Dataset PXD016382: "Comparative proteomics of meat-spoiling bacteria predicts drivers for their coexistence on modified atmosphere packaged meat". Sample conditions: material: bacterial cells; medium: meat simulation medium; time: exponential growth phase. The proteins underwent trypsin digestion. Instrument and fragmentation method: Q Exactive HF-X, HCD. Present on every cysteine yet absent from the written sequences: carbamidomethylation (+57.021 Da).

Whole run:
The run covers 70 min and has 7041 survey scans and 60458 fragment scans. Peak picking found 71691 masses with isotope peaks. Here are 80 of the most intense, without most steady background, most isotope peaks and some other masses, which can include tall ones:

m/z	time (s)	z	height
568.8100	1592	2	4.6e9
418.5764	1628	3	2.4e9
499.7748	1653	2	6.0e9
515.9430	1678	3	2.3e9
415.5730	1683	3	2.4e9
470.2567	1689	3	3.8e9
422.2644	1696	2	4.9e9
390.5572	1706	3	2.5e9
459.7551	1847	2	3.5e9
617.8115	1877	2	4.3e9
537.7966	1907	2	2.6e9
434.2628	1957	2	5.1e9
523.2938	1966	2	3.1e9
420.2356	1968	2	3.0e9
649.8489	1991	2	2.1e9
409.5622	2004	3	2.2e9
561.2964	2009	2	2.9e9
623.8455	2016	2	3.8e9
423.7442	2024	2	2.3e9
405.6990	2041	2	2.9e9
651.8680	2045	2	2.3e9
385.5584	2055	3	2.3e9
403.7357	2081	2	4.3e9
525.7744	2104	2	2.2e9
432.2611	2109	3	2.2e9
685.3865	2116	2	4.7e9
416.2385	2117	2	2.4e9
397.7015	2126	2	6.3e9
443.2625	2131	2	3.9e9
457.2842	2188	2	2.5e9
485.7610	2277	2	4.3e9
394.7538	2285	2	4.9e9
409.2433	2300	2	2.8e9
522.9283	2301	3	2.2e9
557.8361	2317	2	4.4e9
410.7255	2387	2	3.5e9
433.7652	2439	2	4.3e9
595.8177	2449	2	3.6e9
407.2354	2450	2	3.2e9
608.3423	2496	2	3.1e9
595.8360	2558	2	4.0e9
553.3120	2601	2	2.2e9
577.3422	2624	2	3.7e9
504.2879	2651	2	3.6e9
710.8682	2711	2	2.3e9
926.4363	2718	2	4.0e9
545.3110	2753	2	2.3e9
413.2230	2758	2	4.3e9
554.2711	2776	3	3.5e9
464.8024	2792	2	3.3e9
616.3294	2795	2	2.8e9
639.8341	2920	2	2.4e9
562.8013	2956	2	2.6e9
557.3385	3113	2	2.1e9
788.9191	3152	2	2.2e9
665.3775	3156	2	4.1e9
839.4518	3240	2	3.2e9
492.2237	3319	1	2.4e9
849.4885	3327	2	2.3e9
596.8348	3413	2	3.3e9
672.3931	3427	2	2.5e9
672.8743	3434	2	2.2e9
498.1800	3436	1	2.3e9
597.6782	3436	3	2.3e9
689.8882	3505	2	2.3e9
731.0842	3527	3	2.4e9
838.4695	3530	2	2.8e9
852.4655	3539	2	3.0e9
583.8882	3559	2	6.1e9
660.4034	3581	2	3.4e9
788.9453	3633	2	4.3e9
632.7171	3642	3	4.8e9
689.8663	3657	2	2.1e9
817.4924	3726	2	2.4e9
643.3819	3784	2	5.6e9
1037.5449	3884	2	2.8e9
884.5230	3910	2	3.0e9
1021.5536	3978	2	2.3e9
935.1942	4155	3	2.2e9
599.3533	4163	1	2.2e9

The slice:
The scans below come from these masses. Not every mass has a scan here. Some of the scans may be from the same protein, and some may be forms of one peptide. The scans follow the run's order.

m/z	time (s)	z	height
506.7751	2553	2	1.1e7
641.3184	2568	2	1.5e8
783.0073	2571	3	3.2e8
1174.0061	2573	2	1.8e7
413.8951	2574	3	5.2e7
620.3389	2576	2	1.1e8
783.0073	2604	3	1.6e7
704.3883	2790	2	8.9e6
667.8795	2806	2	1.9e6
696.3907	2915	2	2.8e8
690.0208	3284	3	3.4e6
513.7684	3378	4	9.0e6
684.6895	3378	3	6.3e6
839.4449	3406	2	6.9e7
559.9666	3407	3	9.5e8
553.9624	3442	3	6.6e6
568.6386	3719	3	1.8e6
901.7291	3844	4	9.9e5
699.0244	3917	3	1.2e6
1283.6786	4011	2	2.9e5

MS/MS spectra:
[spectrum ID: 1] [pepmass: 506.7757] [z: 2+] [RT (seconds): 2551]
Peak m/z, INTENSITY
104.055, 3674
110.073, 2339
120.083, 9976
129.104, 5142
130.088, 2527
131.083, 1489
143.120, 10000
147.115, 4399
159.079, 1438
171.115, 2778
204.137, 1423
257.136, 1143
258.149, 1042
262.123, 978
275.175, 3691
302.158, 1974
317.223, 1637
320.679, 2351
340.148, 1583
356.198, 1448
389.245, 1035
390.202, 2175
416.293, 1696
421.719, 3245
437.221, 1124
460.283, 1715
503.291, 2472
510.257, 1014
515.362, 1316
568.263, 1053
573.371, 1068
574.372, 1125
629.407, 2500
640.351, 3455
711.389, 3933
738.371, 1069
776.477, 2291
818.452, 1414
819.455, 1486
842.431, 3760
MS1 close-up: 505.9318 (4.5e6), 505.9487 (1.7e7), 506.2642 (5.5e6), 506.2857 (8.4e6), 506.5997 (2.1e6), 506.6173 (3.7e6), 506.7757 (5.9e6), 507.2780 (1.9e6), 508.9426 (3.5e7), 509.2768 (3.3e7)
Marked peaks: 147.115 y1 +K, 204.137 y2 +G, 275.175 y3 +A, 390.202 y4 +D, 503.291 y5 +I, 640.351 y6 +H, 320.679 y6++, 711.389 y7 +A, 356.198 y7++, 842.431 y8 +M, 421.719 y8++, 171.115 b2 +GI, 302.158 b3 +M, 510.257 b5 +AH, 738.371 b7 +ID, 129.104 y1-H2O, 130.088 y1-NH3, 258.149 y3-NH3, 143.120 a2, 340.148 int MAH, 437.221 int AHID, 104.055 imm M, 110.073 imm H
Interpretation: GIMAHIDAGK, 99%
Source protein: Elongation factor G (fusA, A0A1D2JVD7)

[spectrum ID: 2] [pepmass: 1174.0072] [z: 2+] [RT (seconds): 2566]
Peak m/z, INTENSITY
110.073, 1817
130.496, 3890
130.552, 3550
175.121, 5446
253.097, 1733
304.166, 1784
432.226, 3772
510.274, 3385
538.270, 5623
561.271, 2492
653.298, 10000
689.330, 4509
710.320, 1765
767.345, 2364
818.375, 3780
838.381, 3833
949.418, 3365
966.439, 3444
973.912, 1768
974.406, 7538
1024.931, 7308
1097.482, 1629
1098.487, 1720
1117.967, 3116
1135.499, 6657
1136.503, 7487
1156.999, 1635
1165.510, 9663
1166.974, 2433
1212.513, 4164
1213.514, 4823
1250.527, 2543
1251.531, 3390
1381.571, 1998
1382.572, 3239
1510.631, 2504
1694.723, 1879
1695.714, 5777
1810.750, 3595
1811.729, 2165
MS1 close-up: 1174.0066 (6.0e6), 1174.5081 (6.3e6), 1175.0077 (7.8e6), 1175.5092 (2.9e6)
Marked peaks: 175.121 y1 +R, 304.166 y2 +E, 432.226 y3 +Q, 561.271 y4 +E, 689.330 y5 +Q, 818.375 y6 +E, 949.418 y7 +M, 1135.499 y8 +W, 1250.527 y9 +D, 1381.571 y10 +M, 1694.723 y14, 973.912 y16++ +HD, 538.270 b5, 653.298 b6 +D, 710.320 b7 +G, 767.345 b8 +G, 838.381 b9 +A, 966.439 b10 +Q, 1097.482 b11 +M, 1212.513 b12 +D, 510.274 a5, 253.097 int HD, 110.073 imm H, 1098.487 b11 M+1, 1136.503 y8 M+1, 1213.514 b12 M+1, 1251.531 y9 M+1, 1382.572 y10 M+1
Interpretation: IGETHDGGAQMDWMEQEQER, 99%
Source protein: Elongation factor G (fusA, A0A1D2JVD7)

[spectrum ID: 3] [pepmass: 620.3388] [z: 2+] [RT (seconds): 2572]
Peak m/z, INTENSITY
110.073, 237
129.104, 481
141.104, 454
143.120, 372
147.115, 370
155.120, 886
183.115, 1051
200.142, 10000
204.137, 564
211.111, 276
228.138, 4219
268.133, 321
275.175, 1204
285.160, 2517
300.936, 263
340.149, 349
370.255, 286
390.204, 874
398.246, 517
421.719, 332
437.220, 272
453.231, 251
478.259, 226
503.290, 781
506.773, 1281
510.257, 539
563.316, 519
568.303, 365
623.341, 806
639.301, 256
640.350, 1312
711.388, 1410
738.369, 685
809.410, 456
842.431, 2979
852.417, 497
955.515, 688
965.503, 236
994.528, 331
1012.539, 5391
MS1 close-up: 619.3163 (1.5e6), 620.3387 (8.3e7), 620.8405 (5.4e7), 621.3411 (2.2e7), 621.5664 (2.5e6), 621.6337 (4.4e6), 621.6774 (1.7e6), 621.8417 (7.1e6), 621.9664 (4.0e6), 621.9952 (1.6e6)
Relative to scan 1, this peptide measures about 227.13 Da heavier. Recurring here: that scan's y2, y3, y4, y5, y6, y7, y8 and y8++. Shifted by that mass: scan 1's b2 to 398.246 (b4 here), b7 to 965.503 (b9 here).
Marked peaks: 147.115 y1 +K, 204.137 y2 +G, 275.175 y3 +A, 390.204 y4 +D, 503.290 y5 +I, 640.350 y6 +H, 711.388 y7 +A, 842.431 y8 +M, 421.719 y8++, 955.515 y9 +I, 478.259 y9++, 1012.539 y10 +G, 506.773 y10++, 563.316 y11++ +I, 228.138 b2 +NI, 285.160 b3 +G, 398.246 b4 +I, 965.503 b9, 129.104 y1-H2O, 994.528 y10-H2O, 211.111 b2-NH3, 268.133 b3-NH3, 510.257 b10-NH3++, 200.142 a2, 340.149 int MAH, 437.220 int AHID, 453.231 int IMAH, 110.073 imm H
Interpretation: NIGIMAHIDAGK, 99%
Source protein: Elongation factor G (fusA, A0A1D2JVD7)

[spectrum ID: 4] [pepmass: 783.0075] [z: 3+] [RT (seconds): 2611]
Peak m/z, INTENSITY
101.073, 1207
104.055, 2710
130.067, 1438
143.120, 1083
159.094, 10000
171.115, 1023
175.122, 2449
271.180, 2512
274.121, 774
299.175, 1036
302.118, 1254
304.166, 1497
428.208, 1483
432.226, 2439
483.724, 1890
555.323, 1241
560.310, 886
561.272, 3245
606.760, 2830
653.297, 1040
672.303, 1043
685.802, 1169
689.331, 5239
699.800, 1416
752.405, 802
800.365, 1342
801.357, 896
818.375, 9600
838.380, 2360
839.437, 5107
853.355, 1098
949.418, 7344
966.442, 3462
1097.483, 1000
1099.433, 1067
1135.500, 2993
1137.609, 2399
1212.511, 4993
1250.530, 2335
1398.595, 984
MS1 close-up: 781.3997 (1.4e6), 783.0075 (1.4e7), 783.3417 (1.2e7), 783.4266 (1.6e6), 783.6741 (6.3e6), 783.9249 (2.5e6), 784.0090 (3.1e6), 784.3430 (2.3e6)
Same neutral mass as scan 2, at another charge. Recurring here: scan 2's y2, y3, y4, y5, y6, y7, y8 and y9.
Marked peaks: 175.122 y1 +R, 304.166 y2 +E, 432.226 y3 +Q, 561.272 y4 +E, 689.331 y5 +Q, 818.375 y6 +E, 949.418 y7 +M, 1135.500 y8 +W, 1250.530 y9 +D, 171.115 b2 +IG, 653.297 b6, 838.380 b9 +GGA, 966.442 b10 +Q, 483.724 b10++, 1097.483 b11 +M, 1212.511 b12 +D, 606.760 b12++, 1398.595 b13 +W, 699.800 b13++, 672.303 y5-NH3, 800.365 y6-H2O, 143.120 a2, 274.121 int DW-CO, 302.118 int DW, 101.073 imm Q, 104.055 imm M, 159.094 imm W
Interpretation: IGETHDGGAQMDWMEQEQER, 99%
Source protein: Elongation factor G (fusA, A0A1D2JVD7)

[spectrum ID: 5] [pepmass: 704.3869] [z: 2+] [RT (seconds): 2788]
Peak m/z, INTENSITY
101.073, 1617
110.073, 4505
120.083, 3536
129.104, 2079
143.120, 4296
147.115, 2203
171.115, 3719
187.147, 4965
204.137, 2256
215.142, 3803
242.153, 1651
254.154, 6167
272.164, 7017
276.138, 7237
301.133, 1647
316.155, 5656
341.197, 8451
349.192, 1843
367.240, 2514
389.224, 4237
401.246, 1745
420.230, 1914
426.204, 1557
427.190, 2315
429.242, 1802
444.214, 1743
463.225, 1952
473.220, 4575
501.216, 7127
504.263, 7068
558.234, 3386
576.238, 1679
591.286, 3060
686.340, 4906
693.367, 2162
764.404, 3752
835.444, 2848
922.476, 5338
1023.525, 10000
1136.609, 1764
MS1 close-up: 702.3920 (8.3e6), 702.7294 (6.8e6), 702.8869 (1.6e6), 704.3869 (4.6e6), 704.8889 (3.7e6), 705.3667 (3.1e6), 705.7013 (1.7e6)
Marked peaks: 147.115 y1 +K, 349.192 y2 +W[Oxidation], 420.230 y3 +A, 693.367 y6 +TTA, 764.404 y7 +A, 835.444 y8 +A, 922.476 y9 +S, 1023.525 y10 +T, 1136.609 y11 +I, 171.115 b2 +GI, 272.164 b3 +T, 129.104 y1-H2O, 254.154 b3-H2O, 367.240 b4-H2O, 143.120 a2
Interpretation: GITITSAATTAAW[Oxidation]K, 90%
Source protein: Elongation factor G (fusA, A0A1D2JVD7)

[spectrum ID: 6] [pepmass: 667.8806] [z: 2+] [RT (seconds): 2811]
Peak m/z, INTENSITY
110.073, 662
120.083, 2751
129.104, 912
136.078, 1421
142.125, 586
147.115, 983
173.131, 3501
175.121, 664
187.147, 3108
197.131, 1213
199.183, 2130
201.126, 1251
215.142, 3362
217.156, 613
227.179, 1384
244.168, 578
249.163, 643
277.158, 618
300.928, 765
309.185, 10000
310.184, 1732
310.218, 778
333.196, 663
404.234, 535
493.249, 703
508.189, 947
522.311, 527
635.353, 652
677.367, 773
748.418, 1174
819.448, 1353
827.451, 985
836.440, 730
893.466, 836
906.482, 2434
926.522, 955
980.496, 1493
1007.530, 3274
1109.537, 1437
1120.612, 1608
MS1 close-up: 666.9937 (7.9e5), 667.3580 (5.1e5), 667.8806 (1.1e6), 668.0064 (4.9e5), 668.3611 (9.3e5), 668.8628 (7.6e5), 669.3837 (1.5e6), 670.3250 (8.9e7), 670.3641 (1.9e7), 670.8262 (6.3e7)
Marked peaks: 147.115 y1 +K, 333.196 y2 +W, 404.234 y3 +A, 677.367 y6 +TTA, 748.418 y7 +A, 819.448 y8 +A, 906.482 y9 +S, 1007.530 y10 +T, 1120.612 y11 +I, 215.142 b2 +IT, 129.104 y1-H2O, 197.131 b2-H2O, 310.218 b3-H2O, 187.147 a2
Interpretation: ITITSAATTAAWK, 99%
Source protein: Elongation factor G (fusA, A0A1D2JVD7)

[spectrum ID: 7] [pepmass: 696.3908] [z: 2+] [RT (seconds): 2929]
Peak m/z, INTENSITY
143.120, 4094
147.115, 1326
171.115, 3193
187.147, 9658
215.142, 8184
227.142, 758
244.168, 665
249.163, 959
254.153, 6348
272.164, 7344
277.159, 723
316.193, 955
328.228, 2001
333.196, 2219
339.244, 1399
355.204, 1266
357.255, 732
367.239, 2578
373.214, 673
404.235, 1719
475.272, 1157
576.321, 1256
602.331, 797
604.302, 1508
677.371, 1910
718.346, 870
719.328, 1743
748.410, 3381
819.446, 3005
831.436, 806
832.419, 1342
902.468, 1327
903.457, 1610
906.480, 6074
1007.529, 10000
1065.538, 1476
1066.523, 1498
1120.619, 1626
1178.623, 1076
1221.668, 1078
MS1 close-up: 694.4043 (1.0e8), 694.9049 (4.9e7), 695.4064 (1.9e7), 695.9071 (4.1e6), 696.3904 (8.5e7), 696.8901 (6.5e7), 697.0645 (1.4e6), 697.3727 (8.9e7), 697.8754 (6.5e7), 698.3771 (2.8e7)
Relative to scan 5, the neutral mass is about 15.99 Da lighter. The peaks in common include scan 5's b2, b3 and y1. Moved by the same mass: that scan's y2 to 333.196, y3 to 404.235, y6 to 677.371, y7 to 748.410, y8 to 819.446.
Marked peaks: 147.115 y1 +K, 333.196 y2 +W, 404.235 y3 +A, 475.272 y4 +A, 576.321 y5 +T, 677.371 y6 +T, 748.410 y7 +A, 819.446 y8 +A, 906.480 y9 +S, 1007.529 y10 +T, 1120.619 y11 +I, 1221.668 y12 +T, 171.115 b2 +GI, 272.164 b3 +T, 602.331 y12-H2O++, 254.153 b3-H2O, 367.239 b4-H2O, 143.120 a2, 244.168 a3, 187.147 int IT-CO, 215.142 int IT, 316.193 int TIT, 328.228 int ITI, 373.214 int ITSA
Interpretation: GITITSAATTAAWK, 99%
Source protein: Elongation factor G (fusA, A0A1D2JVD7)

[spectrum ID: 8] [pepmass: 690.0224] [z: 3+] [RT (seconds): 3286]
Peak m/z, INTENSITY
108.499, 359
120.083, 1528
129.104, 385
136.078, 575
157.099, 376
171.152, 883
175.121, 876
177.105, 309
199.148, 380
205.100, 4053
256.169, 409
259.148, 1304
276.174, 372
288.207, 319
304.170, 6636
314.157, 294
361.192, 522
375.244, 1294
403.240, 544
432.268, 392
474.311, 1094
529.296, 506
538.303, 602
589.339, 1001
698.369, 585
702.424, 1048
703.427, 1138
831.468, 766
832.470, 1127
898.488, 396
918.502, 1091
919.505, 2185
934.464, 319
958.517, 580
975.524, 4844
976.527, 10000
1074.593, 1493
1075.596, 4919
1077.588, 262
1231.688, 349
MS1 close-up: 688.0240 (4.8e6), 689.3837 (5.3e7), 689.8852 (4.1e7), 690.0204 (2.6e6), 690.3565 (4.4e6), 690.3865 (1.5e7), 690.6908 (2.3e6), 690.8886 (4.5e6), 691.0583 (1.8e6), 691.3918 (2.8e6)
Marked peaks: 175.121 y1 +R, 698.369 y6, 898.488 y8 +SL, 205.100 y3-H2O++, 120.083 imm F, 136.078 imm Y
Interpretation: M[Oxidation]DKIGADFLYSLGTLHDR, 60%; else anything else, 40%
Source protein: Elongation factor G (fusA, A0A1D2JVD7), if the peptide is right

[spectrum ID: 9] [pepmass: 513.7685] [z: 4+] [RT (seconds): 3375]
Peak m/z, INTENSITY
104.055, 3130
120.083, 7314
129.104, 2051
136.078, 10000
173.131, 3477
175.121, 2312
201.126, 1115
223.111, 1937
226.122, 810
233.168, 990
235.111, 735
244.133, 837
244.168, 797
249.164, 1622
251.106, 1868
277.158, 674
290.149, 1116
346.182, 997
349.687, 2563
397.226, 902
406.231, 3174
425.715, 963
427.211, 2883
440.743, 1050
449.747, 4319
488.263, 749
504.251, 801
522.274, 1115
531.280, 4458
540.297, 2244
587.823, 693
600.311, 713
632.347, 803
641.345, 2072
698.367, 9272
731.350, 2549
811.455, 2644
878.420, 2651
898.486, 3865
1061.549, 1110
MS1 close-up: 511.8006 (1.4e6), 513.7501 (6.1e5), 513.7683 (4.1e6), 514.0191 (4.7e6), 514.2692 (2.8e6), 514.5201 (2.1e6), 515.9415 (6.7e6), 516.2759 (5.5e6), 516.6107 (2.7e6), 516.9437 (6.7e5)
Marked peaks: 175.121 y1 +R, 290.149 y2 +D, 427.211 y3 +H, 540.297 y4 +L, 641.345 y5 +T, 698.367 y6 +G, 349.687 y6++, 811.455 y7 +L, 406.231 y7++, 898.486 y8 +S, 449.747 y8++, 1061.549 y9 +Y, 531.280 y9++, 587.823 y10++ +L, 522.274 y14+++, 488.263 b4, 731.350 b7 +GAD, 878.420 b8 +F, 397.226 y7-H2O++, 440.743 y8-H2O++, 173.131 int SL-CO, 201.126 int SL, 223.111 int YS-CO, 244.133 int DK, 249.164 int LY-CO, 251.106 int YS, 277.158 int LY, 104.055 imm M, 120.083 imm F, 136.078 imm Y
Interpretation: MDKIGADFLYSLGTLHDR, 99%
Source protein: Elongation factor G (fusA, A0A1D2JVD7)

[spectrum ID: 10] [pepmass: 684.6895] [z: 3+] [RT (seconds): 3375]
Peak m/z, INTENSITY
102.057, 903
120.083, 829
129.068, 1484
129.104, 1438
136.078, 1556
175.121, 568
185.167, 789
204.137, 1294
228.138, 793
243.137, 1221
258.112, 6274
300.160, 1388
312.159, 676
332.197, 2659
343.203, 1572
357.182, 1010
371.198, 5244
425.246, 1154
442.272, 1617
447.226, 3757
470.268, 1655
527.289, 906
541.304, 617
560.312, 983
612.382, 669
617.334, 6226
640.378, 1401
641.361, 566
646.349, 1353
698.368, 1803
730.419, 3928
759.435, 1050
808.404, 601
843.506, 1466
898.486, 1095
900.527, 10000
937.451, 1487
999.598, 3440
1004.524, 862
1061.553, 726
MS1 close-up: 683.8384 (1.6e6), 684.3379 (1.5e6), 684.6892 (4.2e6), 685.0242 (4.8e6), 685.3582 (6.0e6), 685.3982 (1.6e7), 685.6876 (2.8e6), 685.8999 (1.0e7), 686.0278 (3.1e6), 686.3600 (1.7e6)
The same neutral mass as scan 9, at another charge and at about the same time. The peaks in common include scan 9's y1, y6, y8 and y9.
Marked peaks: 175.121 y1 +R, 698.368 y6, 898.486 y8 +SL, 1061.553 y9 +Y, 120.083 imm F, 136.078 imm Y
Interpretation: MDKIGADFLYSLGTLHDR, 60%; else anything else, 40%
Source protein: Elongation factor G (fusA, A0A1D2JVD7), if the peptide is right

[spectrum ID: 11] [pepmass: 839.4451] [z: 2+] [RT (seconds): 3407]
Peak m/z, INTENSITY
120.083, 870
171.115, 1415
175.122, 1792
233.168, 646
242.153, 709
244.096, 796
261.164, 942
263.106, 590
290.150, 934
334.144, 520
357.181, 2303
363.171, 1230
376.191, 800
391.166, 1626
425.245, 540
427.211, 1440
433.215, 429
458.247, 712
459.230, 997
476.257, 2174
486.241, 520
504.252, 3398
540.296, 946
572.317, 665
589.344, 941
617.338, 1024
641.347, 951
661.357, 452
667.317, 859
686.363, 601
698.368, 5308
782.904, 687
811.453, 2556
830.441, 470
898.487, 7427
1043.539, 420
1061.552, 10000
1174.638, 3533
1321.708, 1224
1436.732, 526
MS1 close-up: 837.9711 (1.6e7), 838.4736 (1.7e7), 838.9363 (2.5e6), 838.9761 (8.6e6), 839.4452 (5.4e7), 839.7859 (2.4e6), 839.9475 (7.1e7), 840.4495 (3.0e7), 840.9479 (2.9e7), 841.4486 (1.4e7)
Compared with scan 9, the neutral mass is about 374.17 Da lighter. Shared peaks include that scan's y2, y3, y4, y5, y6, y7, y8 and y9. Shifted by that mass: scan 9's b7 to 357.181 (b4 here), b8 to 504.252 (b5 here).
Marked peaks: 175.122 y1 +R, 290.150 y2 +D, 427.211 y3 +H, 540.296 y4 +L, 641.347 y5 +T, 698.368 y6 +G, 811.453 y7 +L, 898.487 y8 +S, 1061.552 y9 +Y, 1174.638 y10 +L, 1321.708 y11 +F, 661.357 y11++, 1436.732 y12 +D, 782.904 y14++ +GA, 171.115 b2 +IG, 242.153 b3 +A, 357.181 b4 +D, 504.252 b5 +F, 617.338 b6 +L, 1043.539 y9-H2O, 486.241 b5-H2O, 476.257 a5, 589.344 a6, 830.441 prec-H2O++, 233.168 int FL-CO, 244.096 int GAD, 261.164 int FL, 263.106 int DF, 334.144 int ADF, 376.191 int DFL, 391.166 int GADF, 120.083 imm F
Interpretation: IGADFLYSLGTLHDR, 99%
Source protein: Elongation factor G (fusA, A0A1D2JVD7)

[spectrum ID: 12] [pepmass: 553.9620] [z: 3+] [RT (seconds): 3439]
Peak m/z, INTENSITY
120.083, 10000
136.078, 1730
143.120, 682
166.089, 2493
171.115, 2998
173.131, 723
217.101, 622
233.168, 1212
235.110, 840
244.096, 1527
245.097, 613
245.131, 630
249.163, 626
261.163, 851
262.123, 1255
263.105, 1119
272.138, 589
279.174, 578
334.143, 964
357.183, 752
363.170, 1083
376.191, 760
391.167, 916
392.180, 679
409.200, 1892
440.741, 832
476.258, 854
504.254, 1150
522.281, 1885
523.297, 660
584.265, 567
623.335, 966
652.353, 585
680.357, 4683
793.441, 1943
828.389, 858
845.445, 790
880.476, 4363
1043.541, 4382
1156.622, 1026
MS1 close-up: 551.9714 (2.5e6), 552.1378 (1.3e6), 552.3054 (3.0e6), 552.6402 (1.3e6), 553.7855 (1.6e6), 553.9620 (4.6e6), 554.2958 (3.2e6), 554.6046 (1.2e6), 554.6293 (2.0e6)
Against scan 11, the neutral mass is about 18.01 Da lighter. Recurring here: that scan's b2, b4 and b5. Moved by the same mass: scan 11's y2 to 272.138, y3 to 409.200, y4 to 522.281, y5 to 623.335, y6 to 680.357.
Marked peaks: 272.138 y2 +D[Dehydrated]R, 409.200 y3 +H, 522.281 y4 +L, 623.335 y5 +T, 680.357 y6 +G, 793.441 y7 +L, 880.476 y8 +S, 440.741 y8++, 1043.541 y9 +Y, 1156.622 y10 +L, 652.353 y11++ +F, 171.115 b2 +IG, 357.183 b4 +AD, 504.254 b5 +F, 143.120 a2, 476.258 a5, 233.168 int FL-CO, 235.110 int DF-CO, 244.096 int GAD, 261.163 int FL, 263.105 int DF, 334.143 int ADF, 376.191 int DFL, 391.167 int GADF, 120.083 imm F, 136.078 imm Y
Interpretation: IGADFLYSLGTLHD[Dehydrated]R, 90%
Source protein: Elongation factor G (fusA, A0A1D2JVD7)

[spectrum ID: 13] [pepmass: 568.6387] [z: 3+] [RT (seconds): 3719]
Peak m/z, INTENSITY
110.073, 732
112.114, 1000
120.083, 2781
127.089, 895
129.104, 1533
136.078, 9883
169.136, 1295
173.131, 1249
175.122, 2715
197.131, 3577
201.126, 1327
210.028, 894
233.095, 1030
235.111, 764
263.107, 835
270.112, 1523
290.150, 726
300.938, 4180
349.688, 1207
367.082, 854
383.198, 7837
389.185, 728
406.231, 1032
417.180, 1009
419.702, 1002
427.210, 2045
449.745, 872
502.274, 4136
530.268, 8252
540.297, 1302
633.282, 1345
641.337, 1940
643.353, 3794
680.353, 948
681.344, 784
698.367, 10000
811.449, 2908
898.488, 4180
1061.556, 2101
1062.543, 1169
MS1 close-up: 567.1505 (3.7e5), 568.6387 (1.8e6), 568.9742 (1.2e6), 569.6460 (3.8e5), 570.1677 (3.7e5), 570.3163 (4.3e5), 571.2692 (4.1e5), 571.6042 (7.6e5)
Against scan 11, the neutral mass is about 26.02 Da heavier. The peaks in common include scan 11's y1, y2, y3, y4, y6, y7, y8 and y9. Moved by the same mass: that scan's b2 to 197.131, b4 to 383.198, b5 to 530.268, b6 to 643.353.
Marked peaks: 175.122 y1 +R, 290.150 y2 +D, 427.210 y3 +H, 540.297 y4 +L, 698.367 y6 +GT, 349.688 y6++, 811.449 y7 +L, 406.231 y7++, 898.488 y8 +S, 449.745 y8++, 1061.556 y9 +Y, 197.131 b2 +[Delta:H(2)C(2)]-IG, 383.198 b4 +AD, 530.268 b5 +F, 643.353 b6 +L, 680.353 y6-H2O, 681.344 y6-NH3, 112.114 a1, 169.136 a2, 502.274 a5, 173.131 int SL-CO, 201.126 int SL, 235.111 int DF-CO, 263.107 int DF, 110.073 imm H, 120.083 imm F, 136.078 imm Y
Interpretation: [Delta:H(2)C(2)]-IGADFLYSLGTLHDR, 90%
Source protein: Elongation factor G (fusA, A0A1D2JVD7)

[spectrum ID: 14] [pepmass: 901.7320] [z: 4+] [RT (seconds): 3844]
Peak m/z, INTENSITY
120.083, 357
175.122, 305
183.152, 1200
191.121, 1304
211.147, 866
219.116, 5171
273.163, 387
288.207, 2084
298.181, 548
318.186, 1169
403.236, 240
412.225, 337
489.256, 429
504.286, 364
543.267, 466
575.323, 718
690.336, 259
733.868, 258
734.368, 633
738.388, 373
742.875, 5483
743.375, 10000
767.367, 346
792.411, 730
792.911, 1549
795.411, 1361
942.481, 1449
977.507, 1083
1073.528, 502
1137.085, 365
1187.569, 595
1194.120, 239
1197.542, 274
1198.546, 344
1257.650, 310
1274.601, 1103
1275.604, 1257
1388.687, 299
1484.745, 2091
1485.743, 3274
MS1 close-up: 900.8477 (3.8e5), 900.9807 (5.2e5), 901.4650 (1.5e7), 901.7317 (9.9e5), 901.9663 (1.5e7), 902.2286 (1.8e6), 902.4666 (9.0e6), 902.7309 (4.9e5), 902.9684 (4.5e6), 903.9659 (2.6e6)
Marked peaks: -
Interpretation: unassigned

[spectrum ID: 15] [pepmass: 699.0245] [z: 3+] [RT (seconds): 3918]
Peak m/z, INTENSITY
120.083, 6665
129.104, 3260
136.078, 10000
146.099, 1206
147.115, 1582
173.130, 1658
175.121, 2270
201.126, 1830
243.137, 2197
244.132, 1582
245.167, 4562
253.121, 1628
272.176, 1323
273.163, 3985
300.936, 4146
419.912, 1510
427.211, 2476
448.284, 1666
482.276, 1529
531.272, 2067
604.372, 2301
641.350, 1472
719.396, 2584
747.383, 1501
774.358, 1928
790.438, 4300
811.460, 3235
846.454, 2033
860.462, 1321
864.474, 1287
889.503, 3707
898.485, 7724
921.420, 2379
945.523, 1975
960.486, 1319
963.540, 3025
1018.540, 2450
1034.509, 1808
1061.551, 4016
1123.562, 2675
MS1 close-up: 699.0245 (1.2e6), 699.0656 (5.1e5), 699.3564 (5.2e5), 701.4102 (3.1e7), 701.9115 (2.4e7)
Marked peaks: 175.121 y1 +R, 427.211 y3 +HD, 641.350 y5 +TL, 811.460 y7 +LG, 898.485 y8 +S, 1061.551 y9 +Y, 531.272 y9++, 774.358 b7, 921.420 b8 +F, 1034.509 b9 +L, 120.083 imm F, 136.078 imm Y
Interpretation: [Carbamyl]-MDKIGADFLYSLGTLHDR, 25%; else anything else, 75%
Source protein: Elongation factor G (fusA, A0A1D2JVD7), if the peptide is right

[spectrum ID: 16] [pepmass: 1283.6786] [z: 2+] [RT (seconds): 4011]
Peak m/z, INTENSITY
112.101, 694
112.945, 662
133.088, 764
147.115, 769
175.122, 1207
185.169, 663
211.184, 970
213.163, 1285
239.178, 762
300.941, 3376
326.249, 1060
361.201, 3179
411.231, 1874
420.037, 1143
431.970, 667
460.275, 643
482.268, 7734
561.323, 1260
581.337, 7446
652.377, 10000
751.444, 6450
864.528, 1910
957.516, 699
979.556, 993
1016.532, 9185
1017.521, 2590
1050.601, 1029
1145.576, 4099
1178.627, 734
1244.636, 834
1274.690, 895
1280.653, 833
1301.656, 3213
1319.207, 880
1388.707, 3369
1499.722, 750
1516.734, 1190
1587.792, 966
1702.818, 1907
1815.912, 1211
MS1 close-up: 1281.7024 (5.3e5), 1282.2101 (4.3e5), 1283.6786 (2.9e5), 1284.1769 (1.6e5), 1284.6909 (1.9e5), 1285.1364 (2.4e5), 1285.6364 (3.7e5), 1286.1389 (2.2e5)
Marked peaks: 175.122 y1 +R, 361.201 y2 +W, 460.275 y3 +V, 561.323 y4 +T, 1016.532 y8, 1145.576 y9 +E, 1244.636 y10 +V, 1301.656 y11 +G, 1388.707 y12 +S, 1516.734 y13 +Q, 1587.792 y14 +A, 1702.818 y15 +D, 1815.912 y16 +L, 239.178 b2 +[Delta:H(2)C(2)]-VL, 411.231 b4 +DG, 482.268 b5 +A, 581.337 b6 +V, 652.377 b7 +A, 751.444 b8 +V, 864.528 b9 +L, 979.556 b10 +D, 1050.601 b11 +A, 1499.722 y13-NH3, 211.184 a2, 1274.690 prec-H2O++, 185.169 int VL-CO, 213.163 int VL
Interpretation: [Delta:H(2)C(2)]-VLDGAVAVLDAQSGVEPQTETVWR, 90%
Source protein: Elongation factor G (fusA, A0A1D2JVD7)

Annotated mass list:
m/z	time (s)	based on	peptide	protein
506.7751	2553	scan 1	GIMAHIDAGK	fusA
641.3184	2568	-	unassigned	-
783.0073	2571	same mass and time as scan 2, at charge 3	IGETHDGGAQMDWMEQEQER	fusA
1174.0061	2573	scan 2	IGETHDGGAQMDWMEQEQER	fusA
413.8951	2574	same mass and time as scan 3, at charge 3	NIGIMAHIDAGK	fusA
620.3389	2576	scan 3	NIGIMAHIDAGK	fusA
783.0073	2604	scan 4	IGETHDGGAQMDWMEQEQER	fusA
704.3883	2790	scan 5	GITITSAATTAAW[Oxidation]K	fusA
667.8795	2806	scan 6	ITITSAATTAAWK	fusA
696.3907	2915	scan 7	GITITSAATTAAWK	fusA
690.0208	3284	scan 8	M[Oxidation]DKIGADFLYSLGTLHDR (uncertain)	fusA, if the peptide is right
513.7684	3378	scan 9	MDKIGADFLYSLGTLHDR	fusA
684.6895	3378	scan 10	MDKIGADFLYSLGTLHDR (uncertain)	fusA, if the peptide is right
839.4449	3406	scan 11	IGADFLYSLGTLHDR	fusA
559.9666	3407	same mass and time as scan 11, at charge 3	IGADFLYSLGTLHDR	fusA
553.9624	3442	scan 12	IGADFLYSLGTLHD[Dehydrated]R	fusA
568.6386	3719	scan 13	[Delta:H(2)C(2)]-IGADFLYSLGTLHDR	fusA
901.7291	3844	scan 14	unassigned	-
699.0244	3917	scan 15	[Carbamyl]-MDKIGADFLYSLGTLHDR (only a guess)	fusA, if the peptide is right
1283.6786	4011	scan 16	[Delta:H(2)C(2)]-VLDGAVAVLDAQSGVEPQTETVWR	fusA

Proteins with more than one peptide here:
- Scans 1, 2, 3, 4, 5, 6, 7, 9, 11, 12, 13 and 16: 8 peptides of Elongation factor G (fusA, A0A1D2JVD7). These scans cover residues 12-23, 40-73, 98-121 and 137-154 of its 691 residues. Scans 8, 10 and 15 may belong here too.